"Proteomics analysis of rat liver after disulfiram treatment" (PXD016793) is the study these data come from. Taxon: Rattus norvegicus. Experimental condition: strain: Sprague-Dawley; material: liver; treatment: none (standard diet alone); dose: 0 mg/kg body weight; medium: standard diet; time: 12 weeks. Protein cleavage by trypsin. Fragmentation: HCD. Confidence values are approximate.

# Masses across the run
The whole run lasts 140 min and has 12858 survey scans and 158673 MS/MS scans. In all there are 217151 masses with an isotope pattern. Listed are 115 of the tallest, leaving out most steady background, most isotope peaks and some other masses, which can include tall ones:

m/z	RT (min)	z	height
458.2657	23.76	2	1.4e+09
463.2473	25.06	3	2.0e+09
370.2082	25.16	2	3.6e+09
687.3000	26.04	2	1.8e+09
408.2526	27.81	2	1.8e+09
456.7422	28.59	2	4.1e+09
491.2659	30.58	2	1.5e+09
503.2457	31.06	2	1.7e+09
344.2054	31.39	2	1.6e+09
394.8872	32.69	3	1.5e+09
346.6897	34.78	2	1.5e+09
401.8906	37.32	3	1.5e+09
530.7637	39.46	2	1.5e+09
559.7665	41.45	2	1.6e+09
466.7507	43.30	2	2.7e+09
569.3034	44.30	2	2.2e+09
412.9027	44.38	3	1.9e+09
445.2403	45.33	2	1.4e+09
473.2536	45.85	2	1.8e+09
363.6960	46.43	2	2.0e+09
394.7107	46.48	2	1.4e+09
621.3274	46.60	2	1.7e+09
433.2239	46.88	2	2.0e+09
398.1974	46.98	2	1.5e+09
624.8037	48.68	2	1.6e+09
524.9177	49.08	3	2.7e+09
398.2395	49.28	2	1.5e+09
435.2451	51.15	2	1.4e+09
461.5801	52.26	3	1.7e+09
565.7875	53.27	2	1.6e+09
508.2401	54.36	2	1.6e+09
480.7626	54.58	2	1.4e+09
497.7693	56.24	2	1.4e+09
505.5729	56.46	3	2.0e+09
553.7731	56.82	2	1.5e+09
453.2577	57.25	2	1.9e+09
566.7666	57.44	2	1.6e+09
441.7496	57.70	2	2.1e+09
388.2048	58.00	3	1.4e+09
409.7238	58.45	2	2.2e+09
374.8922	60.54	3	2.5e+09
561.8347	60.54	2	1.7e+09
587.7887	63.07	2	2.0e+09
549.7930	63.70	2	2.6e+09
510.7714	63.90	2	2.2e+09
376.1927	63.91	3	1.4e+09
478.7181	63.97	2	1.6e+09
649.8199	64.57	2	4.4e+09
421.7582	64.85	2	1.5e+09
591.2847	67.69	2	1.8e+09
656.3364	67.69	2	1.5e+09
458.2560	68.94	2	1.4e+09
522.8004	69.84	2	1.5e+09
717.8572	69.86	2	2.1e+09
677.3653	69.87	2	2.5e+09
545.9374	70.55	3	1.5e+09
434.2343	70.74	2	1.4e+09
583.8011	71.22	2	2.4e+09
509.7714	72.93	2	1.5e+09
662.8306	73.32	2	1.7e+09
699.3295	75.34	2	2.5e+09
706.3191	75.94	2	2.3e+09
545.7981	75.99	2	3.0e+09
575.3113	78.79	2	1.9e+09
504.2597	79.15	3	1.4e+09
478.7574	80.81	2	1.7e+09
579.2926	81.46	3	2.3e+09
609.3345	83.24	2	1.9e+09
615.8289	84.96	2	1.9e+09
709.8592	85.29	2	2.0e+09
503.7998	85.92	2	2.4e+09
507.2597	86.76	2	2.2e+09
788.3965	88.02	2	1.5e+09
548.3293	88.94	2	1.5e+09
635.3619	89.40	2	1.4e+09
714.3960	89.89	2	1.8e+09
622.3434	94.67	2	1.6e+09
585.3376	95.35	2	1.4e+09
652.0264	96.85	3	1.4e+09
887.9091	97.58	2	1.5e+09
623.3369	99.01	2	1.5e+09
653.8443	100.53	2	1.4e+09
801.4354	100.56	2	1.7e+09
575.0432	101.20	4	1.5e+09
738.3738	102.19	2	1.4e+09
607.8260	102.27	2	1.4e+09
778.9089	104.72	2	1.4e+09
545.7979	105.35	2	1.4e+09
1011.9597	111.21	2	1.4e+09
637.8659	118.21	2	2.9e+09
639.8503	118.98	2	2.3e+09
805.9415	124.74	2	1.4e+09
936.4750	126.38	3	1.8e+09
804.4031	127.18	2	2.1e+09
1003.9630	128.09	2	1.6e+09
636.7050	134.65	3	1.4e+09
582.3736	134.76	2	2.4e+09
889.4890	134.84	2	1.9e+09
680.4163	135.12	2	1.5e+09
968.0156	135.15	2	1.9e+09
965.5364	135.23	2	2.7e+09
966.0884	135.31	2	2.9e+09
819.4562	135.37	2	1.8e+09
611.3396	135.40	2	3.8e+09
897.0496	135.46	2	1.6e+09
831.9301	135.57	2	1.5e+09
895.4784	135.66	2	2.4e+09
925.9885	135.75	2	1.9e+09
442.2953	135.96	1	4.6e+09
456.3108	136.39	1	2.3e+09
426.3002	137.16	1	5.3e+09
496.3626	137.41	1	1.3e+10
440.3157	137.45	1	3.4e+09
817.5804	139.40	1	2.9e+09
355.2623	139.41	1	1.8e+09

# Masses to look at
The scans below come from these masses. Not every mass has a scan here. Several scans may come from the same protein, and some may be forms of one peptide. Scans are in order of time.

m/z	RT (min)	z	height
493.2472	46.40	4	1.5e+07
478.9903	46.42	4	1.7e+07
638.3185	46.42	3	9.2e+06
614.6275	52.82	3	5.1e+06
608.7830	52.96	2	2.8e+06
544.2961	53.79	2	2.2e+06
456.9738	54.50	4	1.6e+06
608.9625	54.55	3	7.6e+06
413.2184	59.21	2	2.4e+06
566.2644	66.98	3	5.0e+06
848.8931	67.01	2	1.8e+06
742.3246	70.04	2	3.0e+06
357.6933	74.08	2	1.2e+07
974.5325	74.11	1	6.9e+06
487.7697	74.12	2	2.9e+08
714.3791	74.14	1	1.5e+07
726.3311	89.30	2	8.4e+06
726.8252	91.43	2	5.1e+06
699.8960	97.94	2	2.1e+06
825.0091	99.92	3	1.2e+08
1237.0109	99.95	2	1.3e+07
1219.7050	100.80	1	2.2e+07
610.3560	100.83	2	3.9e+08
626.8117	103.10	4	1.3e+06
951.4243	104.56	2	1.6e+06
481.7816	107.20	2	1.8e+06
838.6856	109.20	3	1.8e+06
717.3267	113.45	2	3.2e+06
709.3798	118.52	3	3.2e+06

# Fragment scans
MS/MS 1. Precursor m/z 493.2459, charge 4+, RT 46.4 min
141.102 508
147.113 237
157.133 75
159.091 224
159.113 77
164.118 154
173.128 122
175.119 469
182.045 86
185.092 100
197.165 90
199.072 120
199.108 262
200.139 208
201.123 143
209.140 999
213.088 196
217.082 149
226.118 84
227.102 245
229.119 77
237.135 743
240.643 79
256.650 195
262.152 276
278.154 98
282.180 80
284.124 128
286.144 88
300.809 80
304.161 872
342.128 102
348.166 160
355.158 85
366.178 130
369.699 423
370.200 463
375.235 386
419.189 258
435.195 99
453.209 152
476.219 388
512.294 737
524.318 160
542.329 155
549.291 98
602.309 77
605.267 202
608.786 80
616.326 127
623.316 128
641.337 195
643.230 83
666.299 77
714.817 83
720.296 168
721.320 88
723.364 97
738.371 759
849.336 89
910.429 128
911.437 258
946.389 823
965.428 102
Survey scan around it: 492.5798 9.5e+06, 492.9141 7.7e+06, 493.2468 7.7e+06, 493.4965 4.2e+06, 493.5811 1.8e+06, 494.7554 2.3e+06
Sequence: K[Carbamidomethyl]IKDPDAAKPEDWDER, 30%; alternatively [Carbamidomethyl]-KIKDPDAAKPEDWDER, 25%; alternatively KIK[Carbamidomethyl]DPDAAKPEDWDER, 15%
From: Calreticulin (Calr, P18418), if the peptide is right
Ions assigned (top candidate): b2-18^2+ 141.102, W immonium 159.091, y1 175.119, b2-17 282.180, int(PDA) 284.124, y2 304.161, int(PED) 342.128, y3 419.189, b4-18 524.318, b4 542.329, y4 605.267, y10^2+ 608.786, y11^2+ 666.299, y12^2+ 714.817, y5 720.296, y6 849.336, y7 946.389

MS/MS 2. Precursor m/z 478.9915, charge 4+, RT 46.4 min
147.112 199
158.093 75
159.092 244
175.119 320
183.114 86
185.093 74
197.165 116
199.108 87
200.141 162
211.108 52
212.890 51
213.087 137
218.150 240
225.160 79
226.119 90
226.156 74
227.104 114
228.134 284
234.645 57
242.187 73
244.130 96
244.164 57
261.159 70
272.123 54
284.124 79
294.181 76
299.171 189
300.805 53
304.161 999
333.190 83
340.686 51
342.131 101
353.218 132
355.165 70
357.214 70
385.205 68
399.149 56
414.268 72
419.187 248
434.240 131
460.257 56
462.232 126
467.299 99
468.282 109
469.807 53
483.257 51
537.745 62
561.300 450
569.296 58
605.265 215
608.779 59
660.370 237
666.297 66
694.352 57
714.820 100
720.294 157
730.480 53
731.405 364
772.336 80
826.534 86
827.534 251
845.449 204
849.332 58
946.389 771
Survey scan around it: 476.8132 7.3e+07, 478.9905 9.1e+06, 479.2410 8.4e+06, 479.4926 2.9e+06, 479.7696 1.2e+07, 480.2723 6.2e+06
Sequence: KIKDPDAAKPEDWDER, 99%
From: Calreticulin (Calr, P18418)
Ions assigned: y1-17 158.093, W immonium 159.092, y1 175.119, int(DP-28) 185.093, int(PE-28) 199.108, int(AK) 200.141, int(DP) 213.087, b2-17 225.160, int(KP) 226.156, int(PE) 227.104, b4-17^2+ 234.645, b2 242.187, int(KD) 244.130, int(PDA) 284.124, y2 304.161, b6-17^2+ 340.686, int(PED) 342.131, int(IKD) 357.214, int(DPDA) 399.149, y3 419.187, b4-18 467.299, b4-17 468.282, int(PDAAK) 483.257, y8^2+ 537.745, y4 605.265, y10^2+ 608.779, y11^2+ 666.297, y12^2+ 714.820, y5 720.294, y13^2+ 772.336, y6 849.332, y7 946.389

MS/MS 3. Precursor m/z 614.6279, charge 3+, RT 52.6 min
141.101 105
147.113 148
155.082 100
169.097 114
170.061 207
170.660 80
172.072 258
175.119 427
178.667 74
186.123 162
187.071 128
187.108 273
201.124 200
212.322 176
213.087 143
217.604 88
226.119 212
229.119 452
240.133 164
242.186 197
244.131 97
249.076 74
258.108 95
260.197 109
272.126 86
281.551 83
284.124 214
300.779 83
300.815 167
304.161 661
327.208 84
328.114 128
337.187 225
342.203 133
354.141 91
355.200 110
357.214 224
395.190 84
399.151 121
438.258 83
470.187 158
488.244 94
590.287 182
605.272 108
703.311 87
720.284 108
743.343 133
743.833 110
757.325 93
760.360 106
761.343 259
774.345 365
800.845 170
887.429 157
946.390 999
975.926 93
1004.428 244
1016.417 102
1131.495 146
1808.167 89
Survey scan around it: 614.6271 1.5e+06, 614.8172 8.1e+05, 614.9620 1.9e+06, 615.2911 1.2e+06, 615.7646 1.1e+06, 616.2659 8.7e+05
Compared with scan 2, this peptide measures about 71.08 Da lighter. Recurring here: scan 2's y1, y2, y4, y5 and y7.
Sequence: IKDPDAAK[Carbamidomethyl]PEDWDER, 70%
From: Calreticulin (Calr, P18418), if the peptide is right
Ions assigned: y1 175.119, b2 242.186, int(DAA) 258.108, int(PDA) 284.124, y2 304.161, int(DPD) 328.114, b3 357.214, int(DPDA) 399.151, y4 605.272, y5 720.284, y12^2+ 743.343, b13-17^2+ 761.343, y13^2+ 800.845, y7 946.390, y8 1131.495

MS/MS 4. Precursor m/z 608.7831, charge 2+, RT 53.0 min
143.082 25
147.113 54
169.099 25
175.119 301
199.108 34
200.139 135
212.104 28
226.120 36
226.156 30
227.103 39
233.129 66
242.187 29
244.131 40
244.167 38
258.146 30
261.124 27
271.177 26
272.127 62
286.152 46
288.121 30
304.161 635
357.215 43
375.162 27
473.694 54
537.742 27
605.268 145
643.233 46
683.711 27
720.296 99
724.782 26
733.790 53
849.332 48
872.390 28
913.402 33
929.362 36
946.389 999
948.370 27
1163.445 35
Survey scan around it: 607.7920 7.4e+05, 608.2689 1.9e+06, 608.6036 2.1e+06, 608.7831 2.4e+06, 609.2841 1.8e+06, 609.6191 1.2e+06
Relative to scan 2, this peptide measures about 696.39 Da lighter. The peaks in common include scan 2's y1, y2, y4, y5, y6, y7 and y8^2+.
Sequence: AAKPEDWDER, 99%
From: Calreticulin (Calr, P18418)
Ions assigned: b2 143.082, y1 175.119, int(PE-28) 199.108, int(AK) 200.139, int(KP) 226.156, int(PE) 227.103, b3 271.177, y2-18 286.152, y2 304.161, y7^2+ 473.694, y8^2+ 537.742, y4 605.268, int(PEDWD) 643.233, y5 720.296, y6 849.332, b8 913.402, y7-17 929.362, y7 946.389

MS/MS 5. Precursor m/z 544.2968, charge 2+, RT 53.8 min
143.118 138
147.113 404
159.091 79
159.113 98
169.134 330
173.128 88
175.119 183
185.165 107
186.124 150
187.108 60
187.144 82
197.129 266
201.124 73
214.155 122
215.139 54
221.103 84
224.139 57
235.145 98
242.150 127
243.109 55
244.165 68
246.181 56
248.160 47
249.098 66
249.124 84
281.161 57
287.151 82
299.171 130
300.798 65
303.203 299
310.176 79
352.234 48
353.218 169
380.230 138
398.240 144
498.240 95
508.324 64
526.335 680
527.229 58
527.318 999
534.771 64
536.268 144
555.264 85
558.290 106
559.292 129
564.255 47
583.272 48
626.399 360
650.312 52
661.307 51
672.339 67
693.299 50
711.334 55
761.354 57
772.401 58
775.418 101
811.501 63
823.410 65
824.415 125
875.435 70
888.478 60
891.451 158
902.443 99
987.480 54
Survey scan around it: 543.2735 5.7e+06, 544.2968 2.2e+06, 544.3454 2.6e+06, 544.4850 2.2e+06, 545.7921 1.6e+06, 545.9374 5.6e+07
Sequence: PVIQNPEYK, 90%
From: Calreticulin (Calr, P18418)
Ions assigned: y1 147.113, a2 169.134, b2 197.129, y2 310.176, y4 536.268, y5 650.312, y6-17 761.354, y7 891.451

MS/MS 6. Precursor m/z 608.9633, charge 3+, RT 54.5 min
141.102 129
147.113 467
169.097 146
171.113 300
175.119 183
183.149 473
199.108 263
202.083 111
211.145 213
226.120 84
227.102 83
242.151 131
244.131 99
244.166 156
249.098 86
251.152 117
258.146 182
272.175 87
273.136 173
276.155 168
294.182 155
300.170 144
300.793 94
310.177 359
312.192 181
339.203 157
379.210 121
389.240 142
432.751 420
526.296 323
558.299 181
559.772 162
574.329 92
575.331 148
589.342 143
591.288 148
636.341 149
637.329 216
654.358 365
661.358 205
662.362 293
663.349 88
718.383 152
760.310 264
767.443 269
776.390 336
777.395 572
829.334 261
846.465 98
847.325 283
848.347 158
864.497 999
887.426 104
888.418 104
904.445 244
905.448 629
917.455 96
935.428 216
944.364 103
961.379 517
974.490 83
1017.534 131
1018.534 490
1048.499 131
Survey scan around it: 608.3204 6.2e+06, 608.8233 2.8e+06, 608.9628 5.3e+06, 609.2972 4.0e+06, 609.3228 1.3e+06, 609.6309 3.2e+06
Sequence: KDEESGGGSNPLQHLEK, 99%
From: Coatomer subunit gamma-1 (Copg1, Q4AEF8)
Ions assigned: y1 147.113, int(SGG) 202.083, b2-18 226.120, b2-17 227.102, b2 244.131, y2-18 258.146, y2 276.155, int(PLQ) 339.203, int(LQH) 379.210, y3 389.240, y7^2+ 432.751, y4 526.296, int(PLQHL) 589.342, y5-18 636.341, y5-17 637.329, y5 654.358, b8 760.310, y6 767.443, b9-18 829.334, y7 864.497, b10-17 944.364, b10 961.379
Likely also present: TPLQDSGITQR, charge 2, m/z 608.32; its peaks: y1 175.119, b2 199.108, b3 312.192, y5 574.329, y7 776.390, y8 904.445, y9 1017.534

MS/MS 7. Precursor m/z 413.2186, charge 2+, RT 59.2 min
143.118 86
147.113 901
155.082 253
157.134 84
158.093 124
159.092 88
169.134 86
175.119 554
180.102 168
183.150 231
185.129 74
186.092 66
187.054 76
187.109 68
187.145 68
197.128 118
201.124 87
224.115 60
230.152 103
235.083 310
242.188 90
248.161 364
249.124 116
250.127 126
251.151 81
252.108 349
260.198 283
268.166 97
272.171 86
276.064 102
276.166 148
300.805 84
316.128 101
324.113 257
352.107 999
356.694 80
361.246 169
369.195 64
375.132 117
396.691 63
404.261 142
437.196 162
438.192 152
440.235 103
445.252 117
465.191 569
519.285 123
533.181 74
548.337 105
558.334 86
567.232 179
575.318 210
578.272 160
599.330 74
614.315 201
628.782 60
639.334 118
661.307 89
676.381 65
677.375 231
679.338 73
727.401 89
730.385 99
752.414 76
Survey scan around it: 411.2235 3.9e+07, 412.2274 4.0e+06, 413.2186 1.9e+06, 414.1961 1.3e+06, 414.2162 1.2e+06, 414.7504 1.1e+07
Sequence: C[Pyro-carbamidomethyl]AHILTK, 30%
From: Coatomer subunit gamma-1 (Copg1, Q4AEF8), if the peptide is right
Ions assigned: y1 147.113, a2 187.054, y2-18 230.152, y2 248.161, a3 324.113, b3 352.107, y3 361.246, a4 437.196, b4 465.191, b5 578.272, b6-18 661.307

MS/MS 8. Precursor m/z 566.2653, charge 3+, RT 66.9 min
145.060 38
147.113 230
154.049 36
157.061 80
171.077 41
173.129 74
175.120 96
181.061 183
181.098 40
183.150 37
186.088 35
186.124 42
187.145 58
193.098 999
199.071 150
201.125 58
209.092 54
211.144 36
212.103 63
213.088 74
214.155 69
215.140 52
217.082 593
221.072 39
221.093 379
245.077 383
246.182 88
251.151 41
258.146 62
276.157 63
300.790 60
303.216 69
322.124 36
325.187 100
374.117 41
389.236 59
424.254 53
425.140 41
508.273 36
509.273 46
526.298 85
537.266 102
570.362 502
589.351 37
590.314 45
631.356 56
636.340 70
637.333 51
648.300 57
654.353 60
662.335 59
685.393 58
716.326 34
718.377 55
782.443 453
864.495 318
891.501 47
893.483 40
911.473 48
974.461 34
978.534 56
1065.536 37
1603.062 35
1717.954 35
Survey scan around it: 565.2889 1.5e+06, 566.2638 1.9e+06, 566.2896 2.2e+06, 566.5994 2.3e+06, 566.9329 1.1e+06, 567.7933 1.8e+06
Relative to scan 6, the neutral mass is about 128.09 Da lighter. Recurring here: that scan's y1, y2, y3, y4, y5 and y7.
Sequence: DEESGGGSNPLQHLEK, 99%
From: Coatomer subunit gamma-1 (Copg1, Q4AEF8)
Ions assigned: y1 147.113, a2 217.082, b2 245.077, y2-18 258.146, y2 276.157, int(NPL) 325.187, b3 374.117, y3 389.236, y4-17 509.273, y4 526.298, y11^2+ 590.314, y5-18 636.340, y5-17 637.333, y5 654.353, y13^2+ 662.335, y7 864.495, y8 978.534

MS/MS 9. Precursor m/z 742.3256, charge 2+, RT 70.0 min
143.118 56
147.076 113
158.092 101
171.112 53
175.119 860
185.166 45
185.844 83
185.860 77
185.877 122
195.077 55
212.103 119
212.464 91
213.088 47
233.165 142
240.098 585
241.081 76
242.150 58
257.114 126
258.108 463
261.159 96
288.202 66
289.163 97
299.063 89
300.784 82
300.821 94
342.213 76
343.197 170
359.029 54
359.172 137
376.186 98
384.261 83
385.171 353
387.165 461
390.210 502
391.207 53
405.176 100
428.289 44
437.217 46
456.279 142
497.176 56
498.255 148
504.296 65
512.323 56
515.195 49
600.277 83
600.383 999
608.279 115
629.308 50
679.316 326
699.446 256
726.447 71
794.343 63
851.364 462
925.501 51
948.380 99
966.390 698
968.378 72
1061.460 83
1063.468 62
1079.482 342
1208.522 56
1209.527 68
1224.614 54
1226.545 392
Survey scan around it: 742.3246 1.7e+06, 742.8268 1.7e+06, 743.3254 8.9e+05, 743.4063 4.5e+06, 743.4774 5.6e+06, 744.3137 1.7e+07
Sequence: EQFLDGDAW[Dioxidation]TNR, 90%
From: Calreticulin (Calr, P18418)
Ions assigned: y1-17 158.092, y1 175.119, int(FL-28) 233.165, b2-18 240.098, b2-17 241.081, b2 258.108, int(FL) 261.159, y2 289.163, int(FLD) 376.186, b3-18 387.165, y3 390.210, b3 405.176, y4 608.279, y5 679.316, y6 794.343, y7 851.364, y8-18 948.380, y8 966.390, y9-18 1061.460, y9 1079.482, y10-17 1209.527, y10 1226.545

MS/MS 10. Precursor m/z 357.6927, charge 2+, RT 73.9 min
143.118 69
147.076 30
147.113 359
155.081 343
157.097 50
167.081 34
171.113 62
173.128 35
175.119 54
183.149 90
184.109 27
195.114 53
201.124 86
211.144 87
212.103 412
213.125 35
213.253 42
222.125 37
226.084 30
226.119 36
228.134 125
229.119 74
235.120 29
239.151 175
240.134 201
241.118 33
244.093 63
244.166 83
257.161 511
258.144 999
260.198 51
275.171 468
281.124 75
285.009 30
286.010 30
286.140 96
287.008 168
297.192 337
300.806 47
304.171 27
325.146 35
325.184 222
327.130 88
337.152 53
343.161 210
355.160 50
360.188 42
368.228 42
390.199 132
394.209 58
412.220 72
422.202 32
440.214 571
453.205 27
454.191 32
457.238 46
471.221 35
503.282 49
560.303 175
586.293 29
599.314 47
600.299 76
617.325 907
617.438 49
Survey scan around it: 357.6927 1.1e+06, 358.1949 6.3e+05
Sequence: PGGLDQK, 99%
From: Calreticulin (Calr, P18418)
Ions assigned: int(GL-28) 143.118, y1 147.113, b2 155.081, int(GL) 171.113, a3 184.109, int(LD-28) 201.124, b3 212.103, int(GGL) 228.134, int(LD) 229.119, int(DQ) 244.093, y2-18 257.161, y2-17 258.144, y2 275.171, int(GLD) 286.140, a4 297.192, b4 325.184, int(GGLD) 343.161, y3 390.199, a5 412.220, b5-18 422.202, b5 440.214, y4 503.282, y5 560.303, y6-18 599.314, y6-17 600.299, y6 617.325

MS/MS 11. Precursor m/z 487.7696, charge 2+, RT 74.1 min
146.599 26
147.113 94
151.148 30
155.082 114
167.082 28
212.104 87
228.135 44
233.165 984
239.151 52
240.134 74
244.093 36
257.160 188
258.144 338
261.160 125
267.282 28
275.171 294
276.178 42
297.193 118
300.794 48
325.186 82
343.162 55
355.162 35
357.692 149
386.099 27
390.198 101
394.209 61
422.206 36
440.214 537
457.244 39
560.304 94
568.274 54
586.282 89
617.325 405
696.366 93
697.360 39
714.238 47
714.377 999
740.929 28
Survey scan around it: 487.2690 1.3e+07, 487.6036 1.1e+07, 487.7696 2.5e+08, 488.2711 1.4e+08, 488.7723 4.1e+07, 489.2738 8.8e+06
Relative to scan 10, the neutral mass is about 260.15 Da heavier. Shared peaks include that scan's y1, y2, y3, y5 and y6.
Sequence: LFPGGLDQK, 99%
From: Calreticulin (Calr, P18418)
Ions assigned: y1 147.113, int(PG) 155.082, int(PGG) 212.104, int(GGL) 228.135, a2 233.165, int(DQ) 244.093, y2-18 257.160, y2-17 258.144, b2 261.160, y2 275.171, int(PGGL) 325.186, int(GGLD) 343.162, y7^2+ 357.692, y3 390.198, int(PGGLD) 440.214, y5 560.304, int(PGGLDQ) 568.274, y6 617.325, y7-18 696.366, y7 714.377

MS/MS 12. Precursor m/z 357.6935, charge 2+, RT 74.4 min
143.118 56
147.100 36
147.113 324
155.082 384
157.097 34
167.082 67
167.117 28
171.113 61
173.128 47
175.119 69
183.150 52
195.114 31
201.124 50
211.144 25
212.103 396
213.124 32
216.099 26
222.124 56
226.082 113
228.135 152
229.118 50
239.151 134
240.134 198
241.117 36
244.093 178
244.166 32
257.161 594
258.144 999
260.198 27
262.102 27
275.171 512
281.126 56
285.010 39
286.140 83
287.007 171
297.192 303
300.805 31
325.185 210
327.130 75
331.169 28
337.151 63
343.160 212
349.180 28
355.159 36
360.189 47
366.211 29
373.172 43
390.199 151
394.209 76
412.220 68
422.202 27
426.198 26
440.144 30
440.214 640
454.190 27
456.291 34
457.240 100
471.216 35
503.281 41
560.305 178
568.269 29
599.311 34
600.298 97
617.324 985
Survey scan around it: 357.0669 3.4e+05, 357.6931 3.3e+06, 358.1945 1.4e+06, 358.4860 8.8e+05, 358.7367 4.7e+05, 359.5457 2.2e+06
The same precursor as scan 10. Recurring here: scan 10's b4, b5, y1, y2, y3, y4, y5 and y6.
Sequence: PGGLDQK, 99%
From: Calreticulin (Calr, P18418)
Ions assigned: int(GL-28) 143.118, y1 147.113, b2 155.082, int(GL) 171.113, int(LD-28) 201.124, b3 212.103, int(DQ-28) 216.099, int(GGL) 228.135, int(LD) 229.118, int(DQ) 244.093, y2-18 257.161, y2-17 258.144, y2 275.171, int(GLD) 286.140, a4 297.192, b4 325.185, int(GGLD) 343.160, p-17^2+ 349.180, y3-17 373.172, y3 390.199, a5 412.220, b5-18 422.202, b5 440.214, y4 503.281, y5 560.305, b6 568.269, y6-18 599.311, y6-17 600.298, y6 617.324

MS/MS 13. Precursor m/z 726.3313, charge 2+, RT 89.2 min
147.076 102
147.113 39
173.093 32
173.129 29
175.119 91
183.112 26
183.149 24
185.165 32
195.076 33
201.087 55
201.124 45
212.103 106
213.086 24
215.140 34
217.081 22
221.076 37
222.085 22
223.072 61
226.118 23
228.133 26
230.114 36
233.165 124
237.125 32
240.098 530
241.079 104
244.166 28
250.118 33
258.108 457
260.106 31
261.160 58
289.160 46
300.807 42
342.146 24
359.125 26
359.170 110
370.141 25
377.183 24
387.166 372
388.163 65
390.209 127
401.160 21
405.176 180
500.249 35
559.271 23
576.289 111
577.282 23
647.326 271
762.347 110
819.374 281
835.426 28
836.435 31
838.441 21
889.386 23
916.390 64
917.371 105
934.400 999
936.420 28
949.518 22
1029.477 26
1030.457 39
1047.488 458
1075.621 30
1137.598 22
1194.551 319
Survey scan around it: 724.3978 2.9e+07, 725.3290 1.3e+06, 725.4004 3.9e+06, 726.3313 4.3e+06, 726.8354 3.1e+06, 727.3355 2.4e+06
Against scan 9, this peptide measures about 31.99 Da lighter. The peaks in common include that scan's b2, b3, y1, y2 and y3. Shifted by that mass: that scan's y4 to 576.289, y5 to 647.326, y6 to 762.347, y7 to 819.374, y8 to 934.400.
Sequence: EQFLDGDAWTNR, 99%
From: Calreticulin (Calr, P18418)
Ions assigned: y1 175.119, a2 230.114, int(FL-28) 233.165, b2-18 240.098, b2-17 241.079, b2 258.108, int(FL) 261.160, y2 289.160, int(AWT) 359.170, a3 377.183, b3-18 387.166, y3 390.209, b3 405.176, b4-18 500.249, y4 576.289, y5 647.326, y6 762.347, y7 819.374, y8-18 916.390, y8-17 917.371, y8 934.400, y9-18 1029.477, y9-17 1030.457, y9 1047.488, y10 1194.551

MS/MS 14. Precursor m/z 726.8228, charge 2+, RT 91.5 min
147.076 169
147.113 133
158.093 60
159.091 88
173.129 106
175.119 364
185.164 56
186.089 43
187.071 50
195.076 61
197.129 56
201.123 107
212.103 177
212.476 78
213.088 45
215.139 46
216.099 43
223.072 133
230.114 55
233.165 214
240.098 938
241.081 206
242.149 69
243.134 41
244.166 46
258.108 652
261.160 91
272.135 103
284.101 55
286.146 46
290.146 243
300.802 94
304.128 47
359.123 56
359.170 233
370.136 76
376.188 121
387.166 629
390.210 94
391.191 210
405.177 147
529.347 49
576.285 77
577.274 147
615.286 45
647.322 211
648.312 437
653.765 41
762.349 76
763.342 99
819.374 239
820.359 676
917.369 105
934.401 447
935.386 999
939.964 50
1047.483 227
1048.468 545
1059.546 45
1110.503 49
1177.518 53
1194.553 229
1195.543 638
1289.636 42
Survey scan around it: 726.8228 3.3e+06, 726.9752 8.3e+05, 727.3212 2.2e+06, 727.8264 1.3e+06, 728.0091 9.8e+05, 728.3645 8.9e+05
Compared with scan 13, the neutral mass is about 0.98 Da heavier. The peaks in common include that scan's b2, b3 and y1. Shifted by that mass: that scan's y2 to 290.146, y3 to 391.191, y4 to 577.274, y5 to 648.312, y6 to 763.342.
Sequence: EQFLDGDAWTN[Deamidated]R, 99%
From: Calreticulin (Calr, P18418)
Ions assigned: y1-17 158.093, W immonium 159.091, y1 175.119, int(DA) 187.071, a2 230.114, int(FL-28) 233.165, b2-18 240.098, b2-17 241.081, b2 258.108, int(FL) 261.160, y2-18 272.135, y2 290.146, int(DGDA) 359.123, int(AWT) 359.170, int(FLD) 376.188, b3-18 387.166, y3 391.191, b3 405.177, y4 577.274, b5-18 615.286, y5 648.312, y6 763.342, y7 820.359, y8-18 917.369, y8 935.386, y9 1048.468, y10-18 1177.518, y10 1195.543

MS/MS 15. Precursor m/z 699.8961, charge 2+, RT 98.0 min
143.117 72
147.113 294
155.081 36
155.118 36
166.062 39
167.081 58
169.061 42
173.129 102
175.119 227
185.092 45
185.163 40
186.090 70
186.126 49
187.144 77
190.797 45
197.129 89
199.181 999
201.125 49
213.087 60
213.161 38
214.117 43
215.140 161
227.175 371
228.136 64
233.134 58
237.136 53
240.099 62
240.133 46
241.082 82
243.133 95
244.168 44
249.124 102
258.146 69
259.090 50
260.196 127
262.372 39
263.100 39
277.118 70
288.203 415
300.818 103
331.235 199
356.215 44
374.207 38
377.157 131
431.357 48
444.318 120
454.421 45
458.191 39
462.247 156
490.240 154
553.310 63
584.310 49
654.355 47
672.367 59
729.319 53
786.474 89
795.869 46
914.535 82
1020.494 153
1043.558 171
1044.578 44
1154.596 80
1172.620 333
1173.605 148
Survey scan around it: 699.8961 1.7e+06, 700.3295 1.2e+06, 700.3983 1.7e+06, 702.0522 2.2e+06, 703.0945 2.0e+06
Sequence: LIEEQDNIIALK, 99%
From: Guanylate-binding protein 2 (Gbp2, Q63663)
Ions assigned: y1 147.113, a2 199.181, int(IE-28) 215.140, b2 227.175, int(NI) 228.136, int(IE) 243.133, y2 260.196, y3 331.235, b3 356.215, y4 444.318, y7 786.474, y8 914.535, y9 1043.558, y10-18 1154.596, y10 1172.620

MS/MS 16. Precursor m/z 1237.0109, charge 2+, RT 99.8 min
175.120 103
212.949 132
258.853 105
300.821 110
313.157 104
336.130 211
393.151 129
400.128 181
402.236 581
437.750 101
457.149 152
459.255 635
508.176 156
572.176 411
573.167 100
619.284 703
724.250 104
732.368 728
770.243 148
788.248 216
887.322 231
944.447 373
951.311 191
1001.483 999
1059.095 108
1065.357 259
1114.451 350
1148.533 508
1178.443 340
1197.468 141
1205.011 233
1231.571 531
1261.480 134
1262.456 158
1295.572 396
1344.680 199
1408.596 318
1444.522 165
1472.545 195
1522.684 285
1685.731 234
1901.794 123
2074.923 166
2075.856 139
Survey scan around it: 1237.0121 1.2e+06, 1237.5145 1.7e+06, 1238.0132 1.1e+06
Sequence: DM[Oxidation]HGDSEYNIM[Oxidation]FGPDIC[Carbamidomethyl]GPGTK, 99%
From: Calreticulin (Calr, P18418)
Ions assigned: b3-64 336.130, b4-64 393.151, b3 400.128, y4 402.236, b4 457.149, y5 459.255, b5-64 508.176, b5 572.176, y6 619.284, b7-64 724.250, y7 732.368, b7-18 770.243, b7 788.248, y9 944.447, b8 951.311, b9 1065.357, y11 1148.533, b10 1178.443, p-64^2+ 1205.011, y12-64 1231.571, b11-64 1261.480, y12 1295.572, b12 1472.545, y14 1522.684

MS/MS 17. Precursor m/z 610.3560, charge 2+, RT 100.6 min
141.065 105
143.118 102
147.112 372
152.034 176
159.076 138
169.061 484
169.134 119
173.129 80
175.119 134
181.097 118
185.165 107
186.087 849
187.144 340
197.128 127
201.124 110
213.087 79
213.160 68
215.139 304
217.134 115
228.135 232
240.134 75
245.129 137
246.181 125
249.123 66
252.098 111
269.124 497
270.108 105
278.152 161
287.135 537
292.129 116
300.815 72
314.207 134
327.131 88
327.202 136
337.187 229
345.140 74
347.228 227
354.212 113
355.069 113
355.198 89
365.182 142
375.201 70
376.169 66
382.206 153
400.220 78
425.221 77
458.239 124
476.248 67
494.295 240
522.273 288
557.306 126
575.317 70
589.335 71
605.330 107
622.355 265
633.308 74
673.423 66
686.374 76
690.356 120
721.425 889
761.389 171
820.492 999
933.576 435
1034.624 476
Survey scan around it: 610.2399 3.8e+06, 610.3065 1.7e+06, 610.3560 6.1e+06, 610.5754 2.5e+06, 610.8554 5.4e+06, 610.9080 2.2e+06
Sequence: GQTLVVQFTVK, 99%
From: Calreticulin (Calr, P18418)
Ions assigned: y1 147.112, b2-17 169.061, int(TV-28) 173.129, int(LV-28) 185.165, b2 186.087, int(TL-28) 187.144, int(TL-18) 197.128, int(TV) 201.124, int(LV) 213.160, int(TL) 215.139, int(VQ) 228.135, y2 246.181, int(FT) 249.123, b3-18 269.124, b3-17 270.108, b3 287.135, int(TLV) 314.207, int(VVQ) 327.202, y3 347.228, int(VQF) 375.201, b4-18 382.206, b4 400.220, int(VQFT) 476.248, y4 494.295, y5-17 605.330, y5 622.355, y6 721.425, y7 820.492, y8 933.576, y9 1034.624

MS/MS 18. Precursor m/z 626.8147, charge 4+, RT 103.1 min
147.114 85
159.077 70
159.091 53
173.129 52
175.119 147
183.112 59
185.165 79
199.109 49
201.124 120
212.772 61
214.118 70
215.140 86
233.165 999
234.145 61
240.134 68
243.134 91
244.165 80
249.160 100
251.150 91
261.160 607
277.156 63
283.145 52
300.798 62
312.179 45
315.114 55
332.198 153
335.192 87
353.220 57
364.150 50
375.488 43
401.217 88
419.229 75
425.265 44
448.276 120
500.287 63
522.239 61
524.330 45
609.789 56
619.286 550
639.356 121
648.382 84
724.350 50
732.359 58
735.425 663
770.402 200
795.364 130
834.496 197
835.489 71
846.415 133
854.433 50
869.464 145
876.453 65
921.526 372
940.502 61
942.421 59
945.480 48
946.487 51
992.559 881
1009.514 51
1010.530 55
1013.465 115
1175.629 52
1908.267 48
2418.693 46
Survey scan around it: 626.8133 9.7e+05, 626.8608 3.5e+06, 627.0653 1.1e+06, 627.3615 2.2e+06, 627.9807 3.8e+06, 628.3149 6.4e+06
Sequence: NKHEM[Oxidation]VVYEAASAIVNLPGC[Carbamidomethyl]SAK, 90%
From: Coatomer subunit gamma-1 (Copg1, Q4AEF8)
Ions assigned: y1 147.114, y2-17 201.124, y5 522.239, y6 619.286, y7 732.359, y8 846.415, b7 854.433, y9 945.480, y9 13C 946.487
Likely also present: FLASVSTVLTSK, charge 2, m/z 626.86; its peaks: y2 234.145, b2 261.160, b3 332.198, y3 335.192, b4 419.229, y4 448.276, y7 735.425, y8 834.496, y9 921.526, y10 992.559

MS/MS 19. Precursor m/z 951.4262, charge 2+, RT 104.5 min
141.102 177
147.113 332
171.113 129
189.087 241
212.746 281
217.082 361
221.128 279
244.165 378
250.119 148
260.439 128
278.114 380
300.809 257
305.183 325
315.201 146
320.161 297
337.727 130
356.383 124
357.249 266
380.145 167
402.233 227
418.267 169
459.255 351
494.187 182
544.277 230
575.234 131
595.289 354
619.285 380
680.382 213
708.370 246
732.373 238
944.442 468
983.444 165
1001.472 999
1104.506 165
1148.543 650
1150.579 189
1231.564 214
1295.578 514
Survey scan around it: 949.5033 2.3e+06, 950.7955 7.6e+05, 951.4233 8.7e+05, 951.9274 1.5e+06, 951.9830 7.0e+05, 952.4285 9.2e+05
Against scan 16, the neutral mass is about 571.17 Da lighter. Shared peaks include that scan's y4, y5, y6, y7, y9, y11 and y12. Shifted by that mass: scan 16's b7 to 217.082 (b2 here), b8 to 380.145 (b3 here), b9 to 494.187 (b4 here).
Sequence: SEYNIM[Oxidation]FGPDIC[Carbamidomethyl]GPGTK, 99%
From: Calreticulin (Calr, P18418)
Ions assigned: y1 147.113, a2 189.087, b2 217.082, int(YN-28) 250.119, int(YN) 278.114, y3 305.183, b3 380.145, y4 402.233, y5 459.255, b4 494.187, y6 619.285, y7 732.373, y9 944.442, y10 1001.472, y11 1148.543, y12 1295.578

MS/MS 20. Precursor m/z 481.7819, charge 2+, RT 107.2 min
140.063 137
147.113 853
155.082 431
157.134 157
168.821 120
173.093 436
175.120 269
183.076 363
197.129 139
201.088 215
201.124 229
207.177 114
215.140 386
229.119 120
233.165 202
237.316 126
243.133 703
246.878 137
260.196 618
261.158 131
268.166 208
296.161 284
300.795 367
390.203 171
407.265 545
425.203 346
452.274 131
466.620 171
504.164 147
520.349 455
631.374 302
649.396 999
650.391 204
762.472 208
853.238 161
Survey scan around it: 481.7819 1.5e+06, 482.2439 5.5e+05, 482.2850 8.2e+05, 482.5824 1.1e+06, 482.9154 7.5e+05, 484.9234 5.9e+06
Sequence: EAIEIFLK, 99%
From: Guanylate-binding protein 2 (Gbp2, Q63663)
Ions assigned: y1 147.113, a2 173.093, b2-18 183.076, b2 201.088, int(IE-28) 215.140, int(IF-28) 233.165, int(IE) 243.133, y2 260.196, int(IF) 261.158, b3-18 296.161, int(EIF) 390.203, y3 407.265, b4-18 425.203, y4 520.349, y5-18 631.374, y5 649.396, y6 762.472

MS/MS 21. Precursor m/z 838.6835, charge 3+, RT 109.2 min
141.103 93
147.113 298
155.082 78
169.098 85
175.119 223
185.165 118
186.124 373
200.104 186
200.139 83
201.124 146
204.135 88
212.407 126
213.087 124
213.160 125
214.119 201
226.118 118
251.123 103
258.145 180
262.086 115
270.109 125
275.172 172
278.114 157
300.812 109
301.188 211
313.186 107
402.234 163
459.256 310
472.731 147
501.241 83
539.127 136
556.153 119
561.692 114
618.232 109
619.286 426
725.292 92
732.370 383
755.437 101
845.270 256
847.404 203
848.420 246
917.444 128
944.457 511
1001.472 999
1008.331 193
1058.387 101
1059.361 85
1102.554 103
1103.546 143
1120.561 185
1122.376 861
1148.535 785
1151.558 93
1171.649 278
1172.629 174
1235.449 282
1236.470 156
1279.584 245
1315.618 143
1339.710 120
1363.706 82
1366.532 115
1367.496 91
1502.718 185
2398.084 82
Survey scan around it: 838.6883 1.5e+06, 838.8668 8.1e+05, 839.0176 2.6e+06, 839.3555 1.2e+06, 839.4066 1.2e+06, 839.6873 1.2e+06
Relative to scan 16, this peptide measures about 41.02 Da heavier. Recurring here: that scan's y4, y5, y6, y7, y9 and y11.
Sequence: DM[Oxidation]H[Carbamidomethyl]GDSEYNIMFGPDIC[Carbamidomethyl]GPGTK, 60%; alternatively DM[Oxidation]HGDSE[Carbamidomethyl]YNIMFGPDIC[Carbamidomethyl]GPGTK, 5%
From: Calreticulin (Calr, P18418), if the peptide is right
Ions assigned (top candidate): y1 147.113, int(GP) 155.082, int(PD) 213.087, int(GPD) 270.109, int(YN) 278.114, y4 402.234, y5 459.256, y9^2+ 472.731, y10^2+ 501.241, b9^2+ 561.692, b10^2+ 618.232, y6 619.286, y7 732.370, b7 845.270, y8 847.404, y9 944.457, y10 1001.472, b8 1008.331, b9-64 1058.387, b9 1122.376, y11 1148.535, b10 1235.449, y12 1279.584

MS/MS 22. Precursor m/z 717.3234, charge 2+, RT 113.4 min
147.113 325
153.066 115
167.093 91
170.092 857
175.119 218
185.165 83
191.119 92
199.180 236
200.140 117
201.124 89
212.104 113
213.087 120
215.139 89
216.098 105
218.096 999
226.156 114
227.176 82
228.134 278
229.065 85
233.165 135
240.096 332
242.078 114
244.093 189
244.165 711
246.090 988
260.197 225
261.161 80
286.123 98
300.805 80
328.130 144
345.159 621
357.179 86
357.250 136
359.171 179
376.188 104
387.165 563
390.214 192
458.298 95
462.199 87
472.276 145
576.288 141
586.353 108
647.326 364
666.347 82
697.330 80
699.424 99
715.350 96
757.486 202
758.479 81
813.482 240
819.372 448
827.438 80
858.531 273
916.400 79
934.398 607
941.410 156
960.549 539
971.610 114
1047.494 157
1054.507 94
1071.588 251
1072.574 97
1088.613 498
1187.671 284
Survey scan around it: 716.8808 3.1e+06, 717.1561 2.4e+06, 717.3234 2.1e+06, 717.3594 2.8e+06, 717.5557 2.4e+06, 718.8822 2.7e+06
Compared with scan 13, the neutral mass is about 18.02 Da lighter. Recurring here: scan 13's y1, y3, y4, y5, y7, y8 and y9. Moved by the same mass: scan 13's b2 to 240.096, b3 to 387.165.
Sequence: [Glu->pyro-Glu]-EQFLDGDAWTNR, 75%
From: Calreticulin (Calr, P18418), if the peptide is right
Ions assigned: y1 175.119, a2 212.104, b2 240.096, int(GDA) 244.093, a3 359.171, int(FLD) 376.188, b3 387.165, y3 390.214, y4 576.288, y5 647.326, y7 819.372, y8-18 916.400, y8 934.398, y9 1047.494

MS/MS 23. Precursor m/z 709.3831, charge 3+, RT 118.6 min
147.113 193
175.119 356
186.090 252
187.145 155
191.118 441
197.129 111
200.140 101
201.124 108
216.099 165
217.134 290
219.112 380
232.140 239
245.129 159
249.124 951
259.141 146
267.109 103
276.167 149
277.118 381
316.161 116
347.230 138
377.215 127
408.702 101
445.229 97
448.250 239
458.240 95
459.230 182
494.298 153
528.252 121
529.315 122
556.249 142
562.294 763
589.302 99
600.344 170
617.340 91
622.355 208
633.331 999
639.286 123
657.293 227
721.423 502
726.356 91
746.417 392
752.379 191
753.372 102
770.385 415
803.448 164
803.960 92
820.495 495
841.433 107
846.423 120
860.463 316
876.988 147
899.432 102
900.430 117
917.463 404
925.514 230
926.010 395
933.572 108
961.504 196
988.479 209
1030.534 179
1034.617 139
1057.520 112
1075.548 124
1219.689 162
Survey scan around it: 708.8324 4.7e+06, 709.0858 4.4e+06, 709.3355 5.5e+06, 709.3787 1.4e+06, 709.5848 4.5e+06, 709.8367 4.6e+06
Against scan 17, the neutral mass is about 906.43 Da heavier. The peaks in common include that scan's y1, y3, y4, y5, y6, y7, y8 and y9.
Sequence: FEPFSNK[Carbamidomethyl]GQTLVVQFTVK, 70%
From: Calreticulin (Calr, P18418), if the peptide is right
Ions assigned: y1 147.113, a2 249.124, b2 277.118, y3 347.230, y4 494.298, y16^3+ 617.340, y5 622.355, y6 721.423, y14^2+ 803.448, y7 820.495, y15^2+ 876.988, y16^2+ 925.514, y16^2+ 13C 926.010, y8 933.572, y9 1034.617, y11 1219.689

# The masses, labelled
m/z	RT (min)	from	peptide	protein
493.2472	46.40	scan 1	K[Carbamidomethyl]IKDPDAAKPEDWDER (only a guess)	Calr, if the peptide is right
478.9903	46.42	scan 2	KIKDPDAAKPEDWDER	Calr
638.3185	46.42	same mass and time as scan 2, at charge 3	KIKDPDAAKPEDWDER	Calr
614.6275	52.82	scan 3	IKDPDAAK[Carbamidomethyl]PEDWDER (uncertain)	Calr, if the peptide is right
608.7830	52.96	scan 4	AAKPEDWDER	Calr
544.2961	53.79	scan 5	PVIQNPEYK	Calr
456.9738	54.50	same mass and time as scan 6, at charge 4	KDEESGGGSNPLQHLEK	Copg1
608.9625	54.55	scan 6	KDEESGGGSNPLQHLEK	Copg1
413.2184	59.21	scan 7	C[Pyro-carbamidomethyl]AHILTK (only a guess)	Copg1, if the peptide is right
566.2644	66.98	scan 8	DEESGGGSNPLQHLEK	Copg1
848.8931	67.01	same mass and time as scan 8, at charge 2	DEESGGGSNPLQHLEK	Copg1
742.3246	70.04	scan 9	EQFLDGDAW[Dioxidation]TNR	Calr
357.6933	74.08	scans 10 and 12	PGGLDQK	Calr
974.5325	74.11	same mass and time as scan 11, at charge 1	LFPGGLDQK	Calr
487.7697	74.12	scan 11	LFPGGLDQK	Calr
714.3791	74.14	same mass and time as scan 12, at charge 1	PGGLDQK	Calr
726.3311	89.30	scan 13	EQFLDGDAWTNR	Calr
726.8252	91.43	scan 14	EQFLDGDAWTN[Deamidated]R	Calr
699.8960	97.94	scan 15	LIEEQDNIIALK	Gbp2
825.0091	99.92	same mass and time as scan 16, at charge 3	DM[Oxidation]HGDSEYNIM[Oxidation]FGPDIC[Carbamidomethyl]GPGTK	Calr
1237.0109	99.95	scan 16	DM[Oxidation]HGDSEYNIM[Oxidation]FGPDIC[Carbamidomethyl]GPGTK	Calr
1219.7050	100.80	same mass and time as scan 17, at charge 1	GQTLVVQFTVK	Calr
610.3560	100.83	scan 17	GQTLVVQFTVK	Calr
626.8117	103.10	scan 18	NKHEM[Oxidation]VVYEAASAIVNLPGC[Carbamidomethyl]SAK	Copg1
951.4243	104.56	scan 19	SEYNIM[Oxidation]FGPDIC[Carbamidomethyl]GPGTK	Calr
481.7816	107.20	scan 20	EAIEIFLK	Gbp2
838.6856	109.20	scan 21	DM[Oxidation]H[Carbamidomethyl]GDSEYNIMFGPDIC[Carbamidomethyl]GPGTK (uncertain)	Calr, if the peptide is right
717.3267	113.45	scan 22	[Glu->pyro-Glu]-EQFLDGDAWTNR (uncertain)	Calr, if the peptide is right
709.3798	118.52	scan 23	FEPFSNK[Carbamidomethyl]GQTLVVQFTVK (uncertain)	Calr, if the peptide is right

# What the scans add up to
- Scans 2, 4, 5, 9, 10, 11, 12, 13, 14, 16, 17 and 19: 9 peptides of Calreticulin (Calr, P18418). These scans cover residues 25-36, 88-98, 112-142, 207-222 and 264-272 of its 416 residues. Scans 1, 3, 21, 22 and 23 may belong here too.
- Scans 6, 8 and 18: 3 peptides of Coatomer subunit gamma-1 (Copg1, Q4AEF8). These scans cover residues 8-24 and 261-283 of its 874 residues. Scan 7 may belong here too.
- Scans 15 and 20: 2 peptides of Guanylate-binding protein 2 (Gbp2, Q63663). These scans cover residues 361-368 and 540-551 of its 589 residues.